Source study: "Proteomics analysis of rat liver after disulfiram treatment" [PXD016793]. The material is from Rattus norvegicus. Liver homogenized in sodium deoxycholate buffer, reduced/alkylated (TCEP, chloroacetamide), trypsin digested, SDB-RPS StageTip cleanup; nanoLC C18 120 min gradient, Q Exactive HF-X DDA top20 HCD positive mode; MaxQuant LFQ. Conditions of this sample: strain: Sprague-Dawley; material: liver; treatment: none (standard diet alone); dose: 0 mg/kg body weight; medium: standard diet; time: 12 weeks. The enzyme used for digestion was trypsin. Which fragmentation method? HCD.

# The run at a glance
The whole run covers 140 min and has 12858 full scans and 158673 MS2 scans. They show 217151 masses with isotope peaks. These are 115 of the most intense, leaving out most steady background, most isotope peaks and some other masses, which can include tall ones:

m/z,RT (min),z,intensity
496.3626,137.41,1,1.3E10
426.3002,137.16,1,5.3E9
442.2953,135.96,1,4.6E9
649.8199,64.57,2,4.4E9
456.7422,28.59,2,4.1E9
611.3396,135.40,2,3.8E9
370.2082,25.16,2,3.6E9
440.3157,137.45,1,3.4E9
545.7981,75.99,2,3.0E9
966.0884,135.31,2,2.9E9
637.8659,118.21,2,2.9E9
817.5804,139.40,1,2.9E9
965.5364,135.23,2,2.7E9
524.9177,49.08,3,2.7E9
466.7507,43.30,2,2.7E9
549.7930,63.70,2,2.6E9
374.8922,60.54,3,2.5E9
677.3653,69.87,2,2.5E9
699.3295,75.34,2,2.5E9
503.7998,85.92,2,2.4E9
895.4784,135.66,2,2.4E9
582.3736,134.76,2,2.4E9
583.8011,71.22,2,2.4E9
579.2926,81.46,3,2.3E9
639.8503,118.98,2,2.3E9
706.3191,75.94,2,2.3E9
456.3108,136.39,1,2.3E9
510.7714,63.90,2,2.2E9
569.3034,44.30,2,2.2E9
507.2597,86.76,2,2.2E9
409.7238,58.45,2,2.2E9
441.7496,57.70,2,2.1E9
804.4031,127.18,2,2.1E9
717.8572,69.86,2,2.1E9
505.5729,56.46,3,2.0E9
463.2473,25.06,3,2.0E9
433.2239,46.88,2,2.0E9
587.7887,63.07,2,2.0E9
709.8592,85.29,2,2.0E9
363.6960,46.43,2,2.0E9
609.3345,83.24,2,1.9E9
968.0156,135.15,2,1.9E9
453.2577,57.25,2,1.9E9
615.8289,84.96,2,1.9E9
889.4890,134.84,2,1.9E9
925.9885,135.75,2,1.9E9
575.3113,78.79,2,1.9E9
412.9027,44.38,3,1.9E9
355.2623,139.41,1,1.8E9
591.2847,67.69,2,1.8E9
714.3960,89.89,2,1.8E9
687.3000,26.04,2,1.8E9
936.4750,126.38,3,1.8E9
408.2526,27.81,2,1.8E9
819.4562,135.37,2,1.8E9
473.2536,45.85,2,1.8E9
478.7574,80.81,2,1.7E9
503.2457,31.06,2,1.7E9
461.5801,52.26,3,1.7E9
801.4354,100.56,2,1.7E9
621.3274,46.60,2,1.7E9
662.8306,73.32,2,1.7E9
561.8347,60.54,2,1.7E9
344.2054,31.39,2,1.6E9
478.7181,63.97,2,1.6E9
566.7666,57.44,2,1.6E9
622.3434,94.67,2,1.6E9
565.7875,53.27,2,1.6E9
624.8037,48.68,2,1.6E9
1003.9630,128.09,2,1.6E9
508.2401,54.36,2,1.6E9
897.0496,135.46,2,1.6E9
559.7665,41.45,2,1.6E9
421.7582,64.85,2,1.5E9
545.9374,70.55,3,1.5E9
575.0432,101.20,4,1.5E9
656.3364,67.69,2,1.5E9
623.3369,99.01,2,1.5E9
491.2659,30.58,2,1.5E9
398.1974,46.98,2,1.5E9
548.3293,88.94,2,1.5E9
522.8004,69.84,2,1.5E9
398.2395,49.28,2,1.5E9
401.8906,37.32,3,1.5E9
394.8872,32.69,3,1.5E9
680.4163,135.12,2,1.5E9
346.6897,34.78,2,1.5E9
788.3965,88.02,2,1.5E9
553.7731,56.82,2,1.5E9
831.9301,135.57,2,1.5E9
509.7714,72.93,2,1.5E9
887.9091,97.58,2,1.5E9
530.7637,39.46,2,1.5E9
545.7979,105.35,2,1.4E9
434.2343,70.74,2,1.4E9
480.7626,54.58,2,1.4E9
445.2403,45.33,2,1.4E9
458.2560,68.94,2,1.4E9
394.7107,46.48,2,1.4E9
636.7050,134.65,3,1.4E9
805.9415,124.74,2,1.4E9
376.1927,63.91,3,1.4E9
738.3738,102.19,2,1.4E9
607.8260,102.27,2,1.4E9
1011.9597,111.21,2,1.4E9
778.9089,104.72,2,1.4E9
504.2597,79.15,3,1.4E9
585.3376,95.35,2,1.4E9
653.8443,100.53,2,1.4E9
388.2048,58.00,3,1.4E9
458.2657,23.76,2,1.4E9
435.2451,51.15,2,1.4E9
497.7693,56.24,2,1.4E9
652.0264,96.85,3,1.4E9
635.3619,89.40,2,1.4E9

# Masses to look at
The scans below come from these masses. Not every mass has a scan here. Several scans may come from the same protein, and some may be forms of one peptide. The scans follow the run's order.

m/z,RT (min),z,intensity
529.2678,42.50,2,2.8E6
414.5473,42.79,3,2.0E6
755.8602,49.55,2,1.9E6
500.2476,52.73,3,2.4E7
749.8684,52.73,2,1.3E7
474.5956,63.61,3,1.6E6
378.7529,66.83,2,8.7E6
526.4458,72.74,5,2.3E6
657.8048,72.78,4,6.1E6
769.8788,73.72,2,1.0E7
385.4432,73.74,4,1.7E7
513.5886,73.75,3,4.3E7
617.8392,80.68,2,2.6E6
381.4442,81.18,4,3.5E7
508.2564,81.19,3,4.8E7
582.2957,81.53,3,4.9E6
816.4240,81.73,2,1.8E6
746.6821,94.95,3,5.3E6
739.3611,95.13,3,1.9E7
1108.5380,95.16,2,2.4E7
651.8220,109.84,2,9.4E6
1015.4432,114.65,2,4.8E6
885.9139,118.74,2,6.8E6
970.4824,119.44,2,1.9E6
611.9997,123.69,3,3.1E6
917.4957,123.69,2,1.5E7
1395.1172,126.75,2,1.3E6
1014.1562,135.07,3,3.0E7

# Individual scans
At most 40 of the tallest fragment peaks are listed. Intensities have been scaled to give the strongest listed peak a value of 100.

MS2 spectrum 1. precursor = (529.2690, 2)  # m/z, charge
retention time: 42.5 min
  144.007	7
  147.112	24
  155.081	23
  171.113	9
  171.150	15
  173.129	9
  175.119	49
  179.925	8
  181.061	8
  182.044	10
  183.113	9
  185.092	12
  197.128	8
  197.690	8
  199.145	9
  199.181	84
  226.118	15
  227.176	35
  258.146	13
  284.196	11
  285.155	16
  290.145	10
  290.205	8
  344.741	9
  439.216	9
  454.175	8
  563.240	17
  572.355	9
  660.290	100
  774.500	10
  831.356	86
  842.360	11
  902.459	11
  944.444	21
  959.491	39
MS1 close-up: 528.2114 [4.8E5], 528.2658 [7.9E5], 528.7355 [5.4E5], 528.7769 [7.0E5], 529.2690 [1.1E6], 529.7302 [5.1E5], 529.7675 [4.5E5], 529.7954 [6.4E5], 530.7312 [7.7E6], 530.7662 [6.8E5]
Shortlist:
1. LLGNPGSEDR	99%
From: (3R)-3-hydroxyacyl-CoA dehydrogenase (Hsd17b8, Q6MGB5)
Fragment matches: 155.081 -> int. PG; 171.113 -> int. LG; 175.119 -> y1; 199.181 -> a2; 227.176 -> b2; 284.196 -> b3; 285.155 -> int. LGN; 290.145 -> y2; 563.240 -> y5; 660.290 -> y6; 831.356 -> y8; 944.444 -> y9

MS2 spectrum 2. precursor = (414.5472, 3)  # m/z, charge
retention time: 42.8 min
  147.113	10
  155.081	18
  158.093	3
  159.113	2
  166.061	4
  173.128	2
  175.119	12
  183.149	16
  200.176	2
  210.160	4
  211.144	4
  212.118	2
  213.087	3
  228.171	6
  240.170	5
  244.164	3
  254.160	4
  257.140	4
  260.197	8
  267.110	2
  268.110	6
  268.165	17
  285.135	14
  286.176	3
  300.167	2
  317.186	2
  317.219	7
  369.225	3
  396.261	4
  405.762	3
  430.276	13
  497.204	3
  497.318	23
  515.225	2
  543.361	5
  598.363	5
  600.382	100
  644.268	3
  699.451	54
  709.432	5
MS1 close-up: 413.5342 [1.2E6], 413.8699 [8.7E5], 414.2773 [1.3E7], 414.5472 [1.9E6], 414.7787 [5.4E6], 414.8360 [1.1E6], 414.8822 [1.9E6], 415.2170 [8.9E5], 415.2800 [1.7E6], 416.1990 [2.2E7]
Shortlist:
1. FHETETPRPK	99%
From: NADH dehydrogenase [ubiquinone] 1 alpha subcomplex subunit 6 (Ndufa6, D4A3V2)
Fragment matches: 147.113 -> y1; 244.164 -> y2; 257.140 -> a2; 285.135 -> b2; 497.318 -> y4; 515.225 -> b4; 598.363 -> y5; 644.268 -> b5

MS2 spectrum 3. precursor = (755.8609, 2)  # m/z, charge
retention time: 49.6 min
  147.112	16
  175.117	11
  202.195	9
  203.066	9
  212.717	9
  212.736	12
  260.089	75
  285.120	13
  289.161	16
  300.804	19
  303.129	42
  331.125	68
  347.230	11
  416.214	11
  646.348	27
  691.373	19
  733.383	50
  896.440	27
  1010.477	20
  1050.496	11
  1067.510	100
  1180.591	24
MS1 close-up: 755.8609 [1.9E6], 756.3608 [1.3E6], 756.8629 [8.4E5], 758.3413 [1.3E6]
Shortlist:
1. SDGAIGNYSGGGQTVK	99%
From: Methylated-DNA--protein-cysteine methyltransferase (Mgmt, P24528)
Fragment matches: 147.112 -> y1; 203.066 -> b2; 260.089 -> b3; 303.129 -> a4; 331.125 -> b4; 347.230 -> y3; 646.348 -> y7; 733.383 -> y8; 896.440 -> y9; 1010.477 -> y10; 1050.496 -> y11-NH3; 1067.510 -> y11; 1180.591 -> y12

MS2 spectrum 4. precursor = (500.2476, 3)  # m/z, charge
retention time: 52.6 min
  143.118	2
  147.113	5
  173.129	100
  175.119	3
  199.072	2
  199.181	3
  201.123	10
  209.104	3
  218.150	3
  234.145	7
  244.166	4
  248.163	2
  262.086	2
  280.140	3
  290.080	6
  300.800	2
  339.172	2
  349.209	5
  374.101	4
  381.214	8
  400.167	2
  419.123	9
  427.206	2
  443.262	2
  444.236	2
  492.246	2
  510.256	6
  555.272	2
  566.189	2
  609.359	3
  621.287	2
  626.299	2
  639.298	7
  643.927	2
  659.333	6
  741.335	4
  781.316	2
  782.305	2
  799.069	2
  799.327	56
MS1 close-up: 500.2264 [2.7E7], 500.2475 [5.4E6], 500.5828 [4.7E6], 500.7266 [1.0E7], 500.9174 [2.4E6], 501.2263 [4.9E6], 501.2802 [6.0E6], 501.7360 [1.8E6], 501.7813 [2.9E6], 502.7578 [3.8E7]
Shortlist:
1. HAAFQADVSEGPAAK	90%
From: (3R)-3-hydroxyacyl-CoA dehydrogenase (Hsd17b8, Q6MGB5)
Fragment matches: 147.113 -> y1; 201.123 -> y2-NH3; 209.104 -> b2; 218.150 -> y2; 280.140 -> b3; 427.206 -> b4; 443.262 -> y5; 555.272 -> b5; 626.299 -> b6; 659.333 -> y7; 741.335 -> b7
Likely interfering peptide: SIC[Carbamidomethyl]EEFSK/2 at m/z 500.23, with 234.145 -> y2; 381.214 -> y3; 510.256 -> y4; 639.298 -> y5; 799.327 -> y6

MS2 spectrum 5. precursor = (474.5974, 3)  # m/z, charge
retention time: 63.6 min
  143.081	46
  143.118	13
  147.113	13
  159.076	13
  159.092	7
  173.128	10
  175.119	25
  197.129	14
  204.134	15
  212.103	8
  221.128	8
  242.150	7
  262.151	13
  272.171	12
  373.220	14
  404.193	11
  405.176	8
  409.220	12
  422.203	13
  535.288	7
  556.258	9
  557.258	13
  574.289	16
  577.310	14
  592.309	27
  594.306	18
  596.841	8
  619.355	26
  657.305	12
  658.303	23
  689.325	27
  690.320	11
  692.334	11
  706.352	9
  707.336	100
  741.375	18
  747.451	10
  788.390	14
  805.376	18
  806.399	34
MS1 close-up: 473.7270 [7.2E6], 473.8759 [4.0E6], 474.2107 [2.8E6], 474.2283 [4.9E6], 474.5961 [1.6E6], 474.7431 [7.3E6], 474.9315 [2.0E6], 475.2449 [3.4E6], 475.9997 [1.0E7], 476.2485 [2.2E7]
Shortlist:
1. ASAASTSVKPIFSR	99%
From: NADH dehydrogenase [ubiquinone] 1 alpha subcomplex subunit 6 (Ndufa6, D4A3V2)
Fragment matches: 159.076 -> b2; 175.119 -> y1; 212.103 -> b3-H2O; 262.151 -> y2; 409.220 -> y3; 596.841 -> y11²⁺; 619.355 -> y5; 747.451 -> y6

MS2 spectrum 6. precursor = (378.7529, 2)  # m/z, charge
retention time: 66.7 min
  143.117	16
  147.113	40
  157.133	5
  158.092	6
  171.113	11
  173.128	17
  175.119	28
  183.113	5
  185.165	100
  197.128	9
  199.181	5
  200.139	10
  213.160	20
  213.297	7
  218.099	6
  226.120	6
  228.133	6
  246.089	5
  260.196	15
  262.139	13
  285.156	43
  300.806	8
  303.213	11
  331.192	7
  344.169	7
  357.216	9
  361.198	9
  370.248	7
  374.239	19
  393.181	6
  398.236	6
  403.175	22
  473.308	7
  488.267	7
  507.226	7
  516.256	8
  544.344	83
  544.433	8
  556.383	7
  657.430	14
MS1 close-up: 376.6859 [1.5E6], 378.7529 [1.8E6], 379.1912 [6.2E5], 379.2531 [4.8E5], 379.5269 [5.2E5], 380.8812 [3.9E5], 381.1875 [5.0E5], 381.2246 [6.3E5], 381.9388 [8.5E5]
Shortlist:
1. VIAVNLK	95%
From: (3R)-3-hydroxyacyl-CoA dehydrogenase (Hsd17b8, Q6MGB5)
Fragment matches: 143.117 -> int. AV-CO; 147.113 -> y1; 171.113 -> int. AV; 185.165 -> a2; 200.139 -> int. NL-CO; 213.160 -> b2; 228.133 -> int. NL; 260.196 -> y2; 285.156 -> int. AVN; 357.216 -> y3-NH3; 374.239 -> y3; 398.236 -> int. IAVN; 473.308 -> y4; 544.344 -> y5; 657.430 -> y6

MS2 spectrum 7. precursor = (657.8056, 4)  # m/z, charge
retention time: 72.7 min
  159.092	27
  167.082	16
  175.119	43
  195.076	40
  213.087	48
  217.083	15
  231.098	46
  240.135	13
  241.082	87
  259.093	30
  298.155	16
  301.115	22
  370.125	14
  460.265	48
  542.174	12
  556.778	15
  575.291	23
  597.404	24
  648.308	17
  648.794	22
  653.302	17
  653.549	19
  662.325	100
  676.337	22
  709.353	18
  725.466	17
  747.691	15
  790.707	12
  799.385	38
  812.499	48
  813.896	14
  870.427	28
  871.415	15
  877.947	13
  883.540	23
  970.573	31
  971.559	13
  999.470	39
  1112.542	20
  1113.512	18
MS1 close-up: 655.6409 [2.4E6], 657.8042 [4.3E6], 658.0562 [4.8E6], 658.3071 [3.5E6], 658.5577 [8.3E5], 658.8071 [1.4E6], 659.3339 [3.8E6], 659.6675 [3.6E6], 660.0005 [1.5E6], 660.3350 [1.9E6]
Shortlist:
1. EEEDGQWKEEQKLEAHSDWVR	99%
From: Protein SEC13 homolog (Sec13, Q5XFW8)
Fragment matches: 159.092 -> Imm-W; 175.119 -> y1; 231.098 -> a2; 241.082 -> b2-H2O; 259.093 -> b2; 301.115 -> int. DGQ; 370.125 -> b3-H2O; 460.265 -> y3; 542.174 -> b5-H2O; 556.778 -> y9²⁺; 575.291 -> y4; 653.302 -> precursor-H2O⁴⁺; 653.549 -> precursor-NH3⁴⁺; 662.325 -> y5; 676.337 -> y11-NH3²⁺; 709.353 -> y17³⁺; 747.691 -> y18³⁺; 790.707 -> y19³⁺; 799.385 -> y6; 813.896 -> y13²⁺; 870.427 -> y7; 877.947 -> y14²⁺; 999.470 -> y8; 1112.542 -> y9

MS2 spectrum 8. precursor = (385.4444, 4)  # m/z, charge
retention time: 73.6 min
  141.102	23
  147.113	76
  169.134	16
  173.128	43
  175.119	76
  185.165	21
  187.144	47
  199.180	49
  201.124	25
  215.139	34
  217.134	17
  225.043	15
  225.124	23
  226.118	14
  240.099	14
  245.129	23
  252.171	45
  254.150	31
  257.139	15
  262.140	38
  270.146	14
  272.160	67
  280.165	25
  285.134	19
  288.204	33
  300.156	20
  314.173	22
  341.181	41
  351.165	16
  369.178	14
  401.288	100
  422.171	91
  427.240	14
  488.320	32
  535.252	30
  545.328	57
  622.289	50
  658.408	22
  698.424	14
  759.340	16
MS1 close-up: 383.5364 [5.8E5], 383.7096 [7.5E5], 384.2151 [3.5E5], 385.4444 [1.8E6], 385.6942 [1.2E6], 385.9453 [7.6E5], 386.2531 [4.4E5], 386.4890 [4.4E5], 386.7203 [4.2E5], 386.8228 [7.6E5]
Shortlist:
1. M[Oxidation]IKPFFHSLC[Carbamidomethyl]DK	99%
From: Thioredoxin (Txn, P11232)
Fragment matches: 147.113 -> y1; 262.140 -> y2; 422.171 -> y3; 535.252 -> y4; 622.289 -> y5; 759.340 -> y6

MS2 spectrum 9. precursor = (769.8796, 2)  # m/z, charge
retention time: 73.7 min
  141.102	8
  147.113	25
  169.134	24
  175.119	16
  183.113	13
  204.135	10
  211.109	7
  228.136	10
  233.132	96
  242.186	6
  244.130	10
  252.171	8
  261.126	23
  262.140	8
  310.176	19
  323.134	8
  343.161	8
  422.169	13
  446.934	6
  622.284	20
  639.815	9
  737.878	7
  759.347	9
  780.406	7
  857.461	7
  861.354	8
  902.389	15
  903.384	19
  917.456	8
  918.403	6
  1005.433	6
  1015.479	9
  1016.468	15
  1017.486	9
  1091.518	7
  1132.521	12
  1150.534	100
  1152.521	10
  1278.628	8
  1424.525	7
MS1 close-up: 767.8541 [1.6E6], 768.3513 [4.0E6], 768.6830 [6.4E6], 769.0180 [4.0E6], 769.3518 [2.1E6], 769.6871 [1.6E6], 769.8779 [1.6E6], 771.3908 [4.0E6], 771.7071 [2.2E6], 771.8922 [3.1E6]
Same neutral mass as scan 8, at another charge and at about the same time. Shared peaks include scan 8's y1, y2, y3, y5 and y6.
Shortlist:
1. M[Oxidation]IKPFFHSLC[Carbamidomethyl]DK	99%
From: Thioredoxin (Txn, P11232)
Fragment matches: 147.113 -> y1; 233.132 -> a2; 242.186 -> int. IK; 244.130 -> y2-H2O; 261.126 -> b2; 262.140 -> y2; 422.169 -> y3; 622.284 -> y5; 639.815 -> y10²⁺; 737.878 -> precursor-CH4SO²⁺; 759.347 -> y6; 780.406 -> b6; 917.456 -> b7; 1132.521 -> y9-H2O; 1150.534 -> y9; 1278.628 -> y10

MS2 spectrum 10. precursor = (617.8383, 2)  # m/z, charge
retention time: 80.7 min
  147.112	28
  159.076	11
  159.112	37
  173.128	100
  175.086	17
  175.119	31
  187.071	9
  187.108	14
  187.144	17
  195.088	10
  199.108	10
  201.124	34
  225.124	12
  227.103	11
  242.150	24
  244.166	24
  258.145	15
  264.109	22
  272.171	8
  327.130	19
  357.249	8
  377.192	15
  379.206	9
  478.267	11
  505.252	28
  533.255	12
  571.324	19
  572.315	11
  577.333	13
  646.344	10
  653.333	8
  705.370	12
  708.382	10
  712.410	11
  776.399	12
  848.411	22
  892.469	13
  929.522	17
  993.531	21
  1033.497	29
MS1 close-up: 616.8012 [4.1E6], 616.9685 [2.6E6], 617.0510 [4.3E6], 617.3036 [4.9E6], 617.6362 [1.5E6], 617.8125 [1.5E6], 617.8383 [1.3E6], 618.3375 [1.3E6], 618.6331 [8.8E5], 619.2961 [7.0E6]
Shortlist:
1. IQTDTVVAM[Oxidation]LK	99%
From: Porphobilinogen deaminase (Hmbs, P19356)
Fragment matches: 147.112 -> y1; 225.124 -> b2-NH3; 242.150 -> b2; 478.267 -> y4; 577.333 -> y5; 892.469 -> y8; 929.522 -> y9-CH4SO; 993.531 -> y9

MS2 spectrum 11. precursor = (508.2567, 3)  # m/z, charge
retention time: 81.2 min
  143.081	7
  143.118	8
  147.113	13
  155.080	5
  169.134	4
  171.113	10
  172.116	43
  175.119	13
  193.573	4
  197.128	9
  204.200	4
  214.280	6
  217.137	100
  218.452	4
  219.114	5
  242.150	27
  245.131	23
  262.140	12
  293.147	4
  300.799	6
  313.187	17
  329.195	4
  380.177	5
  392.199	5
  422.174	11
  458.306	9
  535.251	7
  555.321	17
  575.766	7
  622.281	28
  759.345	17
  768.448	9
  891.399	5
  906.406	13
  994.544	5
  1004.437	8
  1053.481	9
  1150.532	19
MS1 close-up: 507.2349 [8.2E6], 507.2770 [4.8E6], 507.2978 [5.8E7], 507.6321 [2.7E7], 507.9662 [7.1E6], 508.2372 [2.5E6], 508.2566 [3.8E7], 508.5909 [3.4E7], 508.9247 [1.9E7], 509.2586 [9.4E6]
Relative to scan 9, this peptide measures about 16.00 Da lighter. Recurring here: scan 9's y1, y2, y3, y5, y6 and y9. Shifted by that mass: scan 9's b2 to 245.131.
Shortlist:
1. MIKPFFHSLC[Carbamidomethyl]DK	99%
From: Thioredoxin (Txn, P11232)
Fragment matches: 147.113 -> y1; 217.137 -> a2; 245.131 -> b2; 262.140 -> y2; 380.177 -> y6²⁺; 392.199 -> int. PFF; 422.174 -> y3; 535.251 -> y4; 575.766 -> y9²⁺; 622.281 -> y5; 759.345 -> y6; 906.406 -> y7; 1053.481 -> y8; 1150.532 -> y9

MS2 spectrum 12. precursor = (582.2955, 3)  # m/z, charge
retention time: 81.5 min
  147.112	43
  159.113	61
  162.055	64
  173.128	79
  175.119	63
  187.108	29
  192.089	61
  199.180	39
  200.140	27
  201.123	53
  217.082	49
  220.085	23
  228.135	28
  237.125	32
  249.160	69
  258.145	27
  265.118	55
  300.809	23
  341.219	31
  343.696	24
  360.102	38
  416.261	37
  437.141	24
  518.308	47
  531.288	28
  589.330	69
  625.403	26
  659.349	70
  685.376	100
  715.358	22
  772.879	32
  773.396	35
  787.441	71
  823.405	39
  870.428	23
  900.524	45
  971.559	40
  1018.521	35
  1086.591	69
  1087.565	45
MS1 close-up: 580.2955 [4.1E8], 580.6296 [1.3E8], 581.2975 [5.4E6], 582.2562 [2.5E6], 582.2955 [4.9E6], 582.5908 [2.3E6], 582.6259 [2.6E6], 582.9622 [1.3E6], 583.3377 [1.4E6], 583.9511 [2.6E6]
Shortlist:
1. VTDEDVDALKQDLQR	99%
From: Ankycorbin (Rai14, Q5U312)
Fragment matches: 173.128 -> a2; 175.119 -> y1; 201.123 -> b2; 360.102 -> int. DED; 416.261 -> y3; 531.288 -> y4; 659.349 -> y5; 772.879 -> y13²⁺; 787.441 -> y6; 823.405 -> y14²⁺; 900.524 -> y7; 971.559 -> y8; 1086.591 -> y9

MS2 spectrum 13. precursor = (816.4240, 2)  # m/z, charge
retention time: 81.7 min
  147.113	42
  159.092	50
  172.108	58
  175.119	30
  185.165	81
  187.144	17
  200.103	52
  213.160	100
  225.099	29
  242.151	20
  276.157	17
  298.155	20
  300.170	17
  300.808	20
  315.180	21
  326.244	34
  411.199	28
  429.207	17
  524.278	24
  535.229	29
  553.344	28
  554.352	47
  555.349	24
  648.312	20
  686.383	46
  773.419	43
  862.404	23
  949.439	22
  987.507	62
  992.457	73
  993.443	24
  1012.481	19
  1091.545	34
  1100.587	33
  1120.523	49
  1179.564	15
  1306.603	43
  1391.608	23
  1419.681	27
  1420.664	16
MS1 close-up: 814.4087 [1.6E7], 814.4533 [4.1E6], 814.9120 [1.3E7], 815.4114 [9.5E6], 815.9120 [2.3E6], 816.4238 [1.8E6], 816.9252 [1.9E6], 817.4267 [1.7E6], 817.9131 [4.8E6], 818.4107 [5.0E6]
Shortlist:
1. VIIWKEENGTWEK	90%
From: Protein SEC13 homolog (Sec13, Q5XFW8)
Fragment matches: 147.113 -> y1; 159.092 -> Imm-W; 185.165 -> a2; 213.160 -> b2; 276.157 -> y2; 326.244 -> b3; 1120.523 -> y9; 1306.603 -> y10; 1419.681 -> y11

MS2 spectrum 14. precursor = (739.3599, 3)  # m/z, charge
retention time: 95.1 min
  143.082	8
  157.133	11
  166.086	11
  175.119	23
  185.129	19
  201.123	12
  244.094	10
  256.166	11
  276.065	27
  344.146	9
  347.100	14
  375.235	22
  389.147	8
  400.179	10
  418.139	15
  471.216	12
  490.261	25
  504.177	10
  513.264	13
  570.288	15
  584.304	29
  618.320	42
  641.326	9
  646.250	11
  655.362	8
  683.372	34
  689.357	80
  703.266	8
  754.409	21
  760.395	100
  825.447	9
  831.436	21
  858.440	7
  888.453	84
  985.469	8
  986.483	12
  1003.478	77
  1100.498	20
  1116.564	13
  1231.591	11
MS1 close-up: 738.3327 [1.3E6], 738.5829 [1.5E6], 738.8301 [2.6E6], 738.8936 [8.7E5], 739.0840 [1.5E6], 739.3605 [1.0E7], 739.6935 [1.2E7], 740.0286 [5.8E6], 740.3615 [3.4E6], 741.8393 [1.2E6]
Shortlist:
1. LAAEGAAVAAC[Carbamidomethyl]DLDGAAAQDTVR	99%
From: (3R)-3-hydroxyacyl-CoA dehydrogenase (Hsd17b8, Q6MGB5)
Fragment matches: 143.082 -> int. AA; 157.133 -> a2; 175.119 -> y1; 185.129 -> b2; 201.123 -> int. TV; 244.094 -> int. QD; 256.166 -> b3; 276.065 -> int. C[Carbamidomethyl]D; 344.146 -> int. DLD; 347.100 -> int. AC[Carbamidomethyl]D; 375.235 -> y3; 389.147 -> int. C[Carbamidomethyl]DL; 418.139 -> int. AAC[Carbamidomethyl]D; 490.261 -> y4; 504.177 -> int. C[Carbamidomethyl]DLD; 513.264 -> b6; 584.304 -> b7; 618.320 -> y5; 683.372 -> b8; 689.357 -> y6; 754.409 -> b9; 760.395 -> y7; 825.447 -> b10; 831.436 -> y8; 888.453 -> y9; 985.469 -> b11; 1003.478 -> y10; 1100.498 -> b12; 1116.564 -> y11; 1231.591 -> y12

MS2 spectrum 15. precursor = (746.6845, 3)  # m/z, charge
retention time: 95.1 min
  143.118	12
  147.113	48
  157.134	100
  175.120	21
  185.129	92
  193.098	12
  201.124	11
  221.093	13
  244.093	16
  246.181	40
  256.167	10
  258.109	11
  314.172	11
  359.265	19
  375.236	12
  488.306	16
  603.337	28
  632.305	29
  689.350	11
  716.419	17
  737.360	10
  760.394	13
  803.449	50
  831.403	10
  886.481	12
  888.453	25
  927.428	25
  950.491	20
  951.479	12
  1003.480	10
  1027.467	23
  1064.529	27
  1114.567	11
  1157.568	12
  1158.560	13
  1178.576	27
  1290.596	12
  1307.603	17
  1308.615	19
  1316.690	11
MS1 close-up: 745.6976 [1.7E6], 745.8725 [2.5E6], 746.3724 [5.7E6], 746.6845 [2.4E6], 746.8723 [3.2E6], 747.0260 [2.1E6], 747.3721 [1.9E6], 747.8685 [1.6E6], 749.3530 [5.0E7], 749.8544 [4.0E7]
Shortlist:
1. LAAEGAAVAAC[Carbamidomethyl]DLDGAAAQDTVR plus a sodium ion in place of a proton (+21.982 Da), site not determined	40%
From: (3R)-3-hydroxyacyl-CoA dehydrogenase (Hsd17b8, Q6MGB5), if the peptide is right
Fragment matches: 157.134 -> a2; 175.120 -> y1; 185.129 -> b2; 244.093 -> int. DGA; 256.167 -> b3; 258.109 -> int. AEG; 375.236 -> y3; 689.350 -> y6; 760.394 -> y7; 888.453 -> y9; 927.428 -> y19²⁺; 1003.480 -> y10; 1027.467 -> y21²⁺

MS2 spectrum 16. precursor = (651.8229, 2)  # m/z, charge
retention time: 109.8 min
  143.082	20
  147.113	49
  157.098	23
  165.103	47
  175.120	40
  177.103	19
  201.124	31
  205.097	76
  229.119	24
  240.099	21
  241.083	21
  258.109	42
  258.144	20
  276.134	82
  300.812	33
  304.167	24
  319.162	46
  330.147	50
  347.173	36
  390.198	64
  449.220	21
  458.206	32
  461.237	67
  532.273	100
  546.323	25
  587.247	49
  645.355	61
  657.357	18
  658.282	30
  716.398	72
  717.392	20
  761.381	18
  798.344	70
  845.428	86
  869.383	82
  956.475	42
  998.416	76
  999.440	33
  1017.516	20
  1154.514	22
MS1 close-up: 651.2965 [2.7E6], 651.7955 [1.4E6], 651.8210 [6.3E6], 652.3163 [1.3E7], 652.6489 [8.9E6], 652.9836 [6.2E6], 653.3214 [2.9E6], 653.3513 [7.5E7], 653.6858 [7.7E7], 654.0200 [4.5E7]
Shortlist:
1. [Glu->pyro-Glu]-EAFQEALAAAGDK	75%
From: Thioredoxin (Txn, P11232), if the peptide is right
Fragment matches: 143.082 -> int. AA; 147.113 -> y1; 240.099 -> int. QE-H2O; 258.109 -> int. QE; 276.134 -> int. FQ; 319.162 -> y3; 330.147 -> b3; 347.173 -> int. AFQ; 390.198 -> y4; 458.206 -> b4; 461.237 -> y5; 532.273 -> y6; 587.247 -> b5; 645.355 -> y7; 658.282 -> b6; 716.398 -> y8; 845.428 -> y9; 956.475 -> y10-NH3

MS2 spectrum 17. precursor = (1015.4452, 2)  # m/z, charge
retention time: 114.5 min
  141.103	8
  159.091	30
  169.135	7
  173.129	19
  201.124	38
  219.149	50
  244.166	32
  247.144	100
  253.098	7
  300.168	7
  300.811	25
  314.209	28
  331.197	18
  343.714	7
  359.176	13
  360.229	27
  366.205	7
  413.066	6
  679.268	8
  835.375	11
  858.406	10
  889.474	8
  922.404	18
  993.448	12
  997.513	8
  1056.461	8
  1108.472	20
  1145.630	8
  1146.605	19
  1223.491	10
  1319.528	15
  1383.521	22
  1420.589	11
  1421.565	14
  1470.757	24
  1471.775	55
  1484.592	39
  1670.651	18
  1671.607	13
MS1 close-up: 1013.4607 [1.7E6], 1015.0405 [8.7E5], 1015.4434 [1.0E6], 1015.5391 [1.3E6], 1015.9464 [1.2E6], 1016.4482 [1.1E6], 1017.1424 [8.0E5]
Shortlist:
1. VFIWTC[Carbamidomethyl]DDASGNM[Oxidation]WSPK	99%
From: Protein SEC13 homolog (Sec13, Q5XFW8)
Fragment matches: 159.091 -> Imm-W; 219.149 -> a2; 244.166 -> y2; 247.144 -> b2; 300.168 -> int. IW; 331.197 -> y3; 360.229 -> b3; 835.375 -> y7; 858.406 -> y8-CH4SO; 922.404 -> b7; 993.448 -> y9; 1108.472 -> b9; 1223.491 -> y11; 1319.528 -> y12-CH4SO; 1383.521 -> y12; 1484.592 -> y13; 1670.651 -> y14

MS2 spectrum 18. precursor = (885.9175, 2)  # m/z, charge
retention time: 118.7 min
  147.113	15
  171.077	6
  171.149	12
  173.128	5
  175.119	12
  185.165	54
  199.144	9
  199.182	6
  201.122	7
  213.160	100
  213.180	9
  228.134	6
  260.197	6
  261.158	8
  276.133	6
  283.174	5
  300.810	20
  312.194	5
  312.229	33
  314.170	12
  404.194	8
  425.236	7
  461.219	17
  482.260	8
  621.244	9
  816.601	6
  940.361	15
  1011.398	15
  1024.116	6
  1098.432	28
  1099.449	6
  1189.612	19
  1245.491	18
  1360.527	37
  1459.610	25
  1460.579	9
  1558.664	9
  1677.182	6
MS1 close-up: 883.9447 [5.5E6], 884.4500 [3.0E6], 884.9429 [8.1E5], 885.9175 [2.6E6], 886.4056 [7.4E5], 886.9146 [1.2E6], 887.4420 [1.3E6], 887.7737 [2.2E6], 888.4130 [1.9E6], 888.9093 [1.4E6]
Shortlist:
1. LVVVDFSATW[Dioxidation]C[Carbamidomethyl]GPC[Carbamidomethyl]K	90%
From: Thioredoxin (Txn, P11232)
Fragment matches: 147.113 -> y1; 171.149 -> int. VV-CO; 185.165 -> a2; 199.144 -> int. VV; 213.160 -> b2; 312.229 -> b3; 314.170 -> int. VVD; 404.194 -> y3; 461.219 -> y4; 621.244 -> y5; 940.361 -> y7; 1011.398 -> y8; 1098.432 -> y9; 1245.491 -> y10; 1360.527 -> y11; 1459.610 -> y12; 1558.664 -> y13

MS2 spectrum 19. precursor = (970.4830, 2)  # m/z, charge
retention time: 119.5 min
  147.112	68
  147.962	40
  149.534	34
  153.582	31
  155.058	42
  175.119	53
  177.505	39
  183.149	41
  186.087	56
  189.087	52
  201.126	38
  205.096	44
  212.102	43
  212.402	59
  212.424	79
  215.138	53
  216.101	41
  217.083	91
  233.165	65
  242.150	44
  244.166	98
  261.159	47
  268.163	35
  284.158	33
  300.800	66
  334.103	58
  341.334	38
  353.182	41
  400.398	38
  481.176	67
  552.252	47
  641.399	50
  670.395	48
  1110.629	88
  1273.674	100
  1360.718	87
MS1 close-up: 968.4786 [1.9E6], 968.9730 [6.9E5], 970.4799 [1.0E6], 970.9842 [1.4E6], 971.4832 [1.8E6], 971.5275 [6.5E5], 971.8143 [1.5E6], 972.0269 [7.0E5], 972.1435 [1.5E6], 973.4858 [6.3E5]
Shortlist:
1. FGEM[Oxidation]VSYQQLAALAGNPK	90%
From: Methylated-DNA--protein-cysteine methyltransferase (Mgmt, P24528)
Fragment matches: 147.112 -> y1; 205.096 -> b2; 242.150 -> int. LAG; 244.166 -> y2; 481.176 -> b4; 670.395 -> y7; 1110.629 -> y11; 1273.674 -> y12; 1360.718 -> y13

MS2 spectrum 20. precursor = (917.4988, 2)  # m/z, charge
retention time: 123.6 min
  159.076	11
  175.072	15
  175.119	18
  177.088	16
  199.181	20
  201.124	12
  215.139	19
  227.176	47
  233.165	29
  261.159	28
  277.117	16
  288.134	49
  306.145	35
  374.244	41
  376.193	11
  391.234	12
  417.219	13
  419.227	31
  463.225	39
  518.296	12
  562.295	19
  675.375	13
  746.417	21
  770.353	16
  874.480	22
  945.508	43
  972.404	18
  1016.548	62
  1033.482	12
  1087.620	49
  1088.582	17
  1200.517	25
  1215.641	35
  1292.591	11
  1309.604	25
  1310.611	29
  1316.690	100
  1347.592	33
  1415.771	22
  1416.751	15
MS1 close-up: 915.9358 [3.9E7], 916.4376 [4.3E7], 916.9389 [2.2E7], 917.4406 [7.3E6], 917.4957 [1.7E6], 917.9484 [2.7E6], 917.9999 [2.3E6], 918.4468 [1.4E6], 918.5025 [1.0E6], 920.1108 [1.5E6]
Shortlist:
1. GTFLVTQAAAQALVSSGGR	99%
From: (3R)-3-hydroxyacyl-CoA dehydrogenase (Hsd17b8, Q6MGB5)
Fragment matches: 159.076 -> b2; 175.072 -> int. SS; 175.119 -> y1; 201.124 -> int. VT; 233.165 -> int. FL-CO; 261.159 -> int. FL; 288.134 -> b3-H2O; 306.145 -> b3; 376.193 -> y4; 391.234 -> a4; 419.227 -> b4; 463.225 -> y5; 518.296 -> b5; 562.295 -> y6; 675.375 -> y7; 746.417 -> y8; 874.480 -> y9; 945.508 -> y10; 1016.548 -> y11; 1088.582 -> b11; 1215.641 -> y13; 1316.690 -> y14; 1415.771 -> y15
Likely interfering peptide: ILFIFIDSDHTDNQR/2 at m/z 917.46, with 227.176 -> b2; 374.244 -> b3; 417.219 -> y3; 770.353 -> y6; 1200.517 -> y10; 1347.592 -> y11

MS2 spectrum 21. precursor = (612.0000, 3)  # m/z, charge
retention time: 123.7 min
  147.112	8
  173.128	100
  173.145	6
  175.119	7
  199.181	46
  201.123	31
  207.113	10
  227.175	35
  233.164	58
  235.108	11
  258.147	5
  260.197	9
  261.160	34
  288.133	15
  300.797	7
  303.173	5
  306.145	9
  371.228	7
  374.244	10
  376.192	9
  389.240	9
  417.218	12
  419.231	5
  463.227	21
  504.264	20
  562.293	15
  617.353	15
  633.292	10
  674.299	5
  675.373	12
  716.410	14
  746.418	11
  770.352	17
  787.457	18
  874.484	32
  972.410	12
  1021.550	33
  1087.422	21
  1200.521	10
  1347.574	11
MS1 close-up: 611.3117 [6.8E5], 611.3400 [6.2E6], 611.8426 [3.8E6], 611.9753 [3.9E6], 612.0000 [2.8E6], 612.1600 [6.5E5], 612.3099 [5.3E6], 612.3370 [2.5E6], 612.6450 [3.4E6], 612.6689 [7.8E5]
The same neutral mass as scan 20, in a different charge state and at about the same time. Recurring here: that scan's b4, y1, y4, y5, y6, y7, y8 and y9.
Shortlist:
1. GTFLVTQAAAQALVSSGGR	99%
From: (3R)-3-hydroxyacyl-CoA dehydrogenase (Hsd17b8, Q6MGB5)
Fragment matches: 175.119 -> y1; 288.133 -> b3-H2O; 306.145 -> b3; 376.192 -> y4; 419.231 -> b4; 463.227 -> y5; 562.293 -> y6; 675.373 -> y7; 746.418 -> y8; 874.484 -> y9
Likely interfering peptide: SIFSAVLDELK/2 at m/z 611.34, with 147.112 -> y1; 201.123 -> b2; 260.197 -> y2; 389.240 -> y3; 504.264 -> y4; 617.353 -> y5; 787.457 -> y7

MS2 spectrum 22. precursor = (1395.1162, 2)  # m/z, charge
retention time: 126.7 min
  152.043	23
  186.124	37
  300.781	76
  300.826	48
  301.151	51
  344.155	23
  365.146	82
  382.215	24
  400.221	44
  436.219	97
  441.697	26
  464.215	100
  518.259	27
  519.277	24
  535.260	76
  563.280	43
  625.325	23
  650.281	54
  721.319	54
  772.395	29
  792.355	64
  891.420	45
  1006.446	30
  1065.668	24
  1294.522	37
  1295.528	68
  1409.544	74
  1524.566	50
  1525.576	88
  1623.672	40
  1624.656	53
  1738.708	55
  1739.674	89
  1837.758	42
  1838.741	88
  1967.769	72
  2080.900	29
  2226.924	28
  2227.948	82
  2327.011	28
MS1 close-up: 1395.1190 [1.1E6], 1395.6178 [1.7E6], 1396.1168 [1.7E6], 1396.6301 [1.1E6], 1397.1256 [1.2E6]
Shortlist:
1. YSNVVFLEVDVDDC[Carbamidomethyl]QDVAADC[Carbamidomethyl]EVK	99%
From: Thioredoxin (Txn, P11232)
Fragment matches: 301.151 -> int. SNV; 365.146 -> b3; 400.221 -> int. SNVV; 436.219 -> a4; 464.215 -> b4; 535.260 -> y4; 563.280 -> b5; 650.281 -> y5; 721.319 -> y6; 792.355 -> y7; 891.420 -> y8; 1006.446 -> y9; 1294.522 -> y11; 1409.544 -> y12; 1524.566 -> y13; 1525.576 -> y13 M+1; 1623.672 -> y14; 1738.708 -> y15; 1837.758 -> y16; 2226.924 -> y19

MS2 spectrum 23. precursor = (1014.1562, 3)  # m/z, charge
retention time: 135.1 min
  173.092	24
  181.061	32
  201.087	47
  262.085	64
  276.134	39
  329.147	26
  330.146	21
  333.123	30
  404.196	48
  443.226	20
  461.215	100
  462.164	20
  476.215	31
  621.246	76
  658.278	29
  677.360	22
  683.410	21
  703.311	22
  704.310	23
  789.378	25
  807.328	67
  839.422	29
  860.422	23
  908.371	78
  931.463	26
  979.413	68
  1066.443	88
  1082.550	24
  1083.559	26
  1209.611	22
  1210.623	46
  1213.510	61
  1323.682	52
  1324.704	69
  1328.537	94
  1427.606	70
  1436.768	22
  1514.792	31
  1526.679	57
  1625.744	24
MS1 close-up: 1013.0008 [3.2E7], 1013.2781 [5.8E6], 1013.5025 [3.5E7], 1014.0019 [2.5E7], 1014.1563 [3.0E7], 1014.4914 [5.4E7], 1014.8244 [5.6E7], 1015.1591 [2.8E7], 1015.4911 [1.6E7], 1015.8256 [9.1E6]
Relative to scan 18, the neutral mass is about 1269.63 Da heavier. The peaks in common include scan 18's y3, y4 and y5.
Shortlist:
1. EAFQEALAAAGDKLVVVDFSATWC[Carbamidomethyl]GPC[Carbamidomethyl]K	99%
From: Thioredoxin (Txn, P11232)
Fragment matches: 173.092 -> a2; 201.087 -> b2; 276.134 -> int. FQ; 329.147 -> int. QEA; 330.146 -> b3-H2O; 404.196 -> y3; 461.215 -> y4; 476.215 -> b4; 621.246 -> y5; 658.278 -> b6-H2O; 789.378 -> b7; 807.328 -> y6; 860.422 -> b8; 908.371 -> y7; 931.463 -> b9; 979.413 -> y8; 1066.443 -> y9; 1209.611 -> y23-H2O²⁺; 1210.623 -> b23²⁺; 1213.510 -> y10; 1328.537 -> y11; 1427.606 -> y12; 1514.792 -> b15; 1526.679 -> y13; 1625.744 -> y14

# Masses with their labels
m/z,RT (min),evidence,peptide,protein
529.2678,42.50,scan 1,LLGNPGSEDR,Hsd17b8
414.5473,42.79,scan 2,FHETETPRPK,Ndufa6
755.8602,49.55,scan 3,SDGAIGNYSGGGQTVK,Mgmt
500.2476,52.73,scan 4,HAAFQADVSEGPAAK,Hsd17b8
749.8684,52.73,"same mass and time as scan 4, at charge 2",HAAFQADVSEGPAAK,Hsd17b8
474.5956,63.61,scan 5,ASAASTSVKPIFSR,Ndufa6
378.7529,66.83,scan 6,VIAVNLK,Hsd17b8
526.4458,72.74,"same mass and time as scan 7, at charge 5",EEEDGQWKEEQKLEAHSDWVR,Sec13
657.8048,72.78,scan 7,EEEDGQWKEEQKLEAHSDWVR,Sec13
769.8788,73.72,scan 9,M[Oxidation]IKPFFHSLC[Carbamidomethyl]DK,Txn
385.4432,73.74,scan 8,M[Oxidation]IKPFFHSLC[Carbamidomethyl]DK,Txn
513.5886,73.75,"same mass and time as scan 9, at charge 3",M[Oxidation]IKPFFHSLC[Carbamidomethyl]DK,Txn
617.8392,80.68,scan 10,IQTDTVVAM[Oxidation]LK,Hmbs
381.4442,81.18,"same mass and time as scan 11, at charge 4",MIKPFFHSLC[Carbamidomethyl]DK,Txn
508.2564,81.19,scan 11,MIKPFFHSLC[Carbamidomethyl]DK,Txn
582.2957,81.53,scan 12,VTDEDVDALKQDLQR,Rai14
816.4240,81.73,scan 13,VIIWKEENGTWEK,Sec13
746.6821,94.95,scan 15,LAAEGAAVAAC[Carbamidomethyl]DLDGAAAQDTVR with a sodium ion in place of a proton (+21.982 Da); the site is not settled (only a guess),"Hsd17b8, if the peptide is right"
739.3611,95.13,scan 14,LAAEGAAVAAC[Carbamidomethyl]DLDGAAAQDTVR,Hsd17b8
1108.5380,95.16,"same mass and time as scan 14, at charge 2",LAAEGAAVAAC[Carbamidomethyl]DLDGAAAQDTVR,Hsd17b8
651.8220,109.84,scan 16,[Glu->pyro-Glu]-EAFQEALAAAGDK (uncertain),"Txn, if the peptide is right"
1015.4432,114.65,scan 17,VFIWTC[Carbamidomethyl]DDASGNM[Oxidation]WSPK,Sec13
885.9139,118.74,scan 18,LVVVDFSATW[Dioxidation]C[Carbamidomethyl]GPC[Carbamidomethyl]K,Txn
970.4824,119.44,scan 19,FGEM[Oxidation]VSYQQLAALAGNPK,Mgmt
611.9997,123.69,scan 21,GTFLVTQAAAQALVSSGGR,Hsd17b8
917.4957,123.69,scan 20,GTFLVTQAAAQALVSSGGR,Hsd17b8
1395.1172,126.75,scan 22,YSNVVFLEVDVDDC[Carbamidomethyl]QDVAADC[Carbamidomethyl]EVK,Txn
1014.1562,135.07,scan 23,EAFQEALAAAGDKLVVVDFSATWC[Carbamidomethyl]GPC[Carbamidomethyl]K,Txn

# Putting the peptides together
- Scans 1, 4, 6, 14, 20 and 21: 5 peptides of (3R)-3-hydroxyacyl-CoA dehydrogenase (Hsd17b8, Q6MGB5). These scans cover residues 29-61, 67-81 and 121-146 of its 259 residues. Scan 15 may belong here too.
- Scans 2 and 5: 2 peptides of NADH dehydrogenase [ubiquinone] 1 alpha subcomplex subunit 6 (Ndufa6, D4A3V2). These scans cover residues 12-25 and 109-118 of its 130 residues.
- Scans 3 and 19: 2 peptides of Methylated-DNA--protein-cysteine methyltransferase (Mgmt, P24528). These scans cover residues 112-129 and 155-170 of its 209 residues.
- Scans 7, 13 and 17: 3 peptides of Protein SEC13 homolog (Sec13, Q5XFW8). These scans cover residues 83-95, 196-216 and 240-256 of its 322 residues.
- Scans 8, 9, 11, 18, 22 and 23: 4 peptides of Thioredoxin (Txn, P11232). These scans cover residues 9-72 of its 105 residues. Scan 16 may belong here too.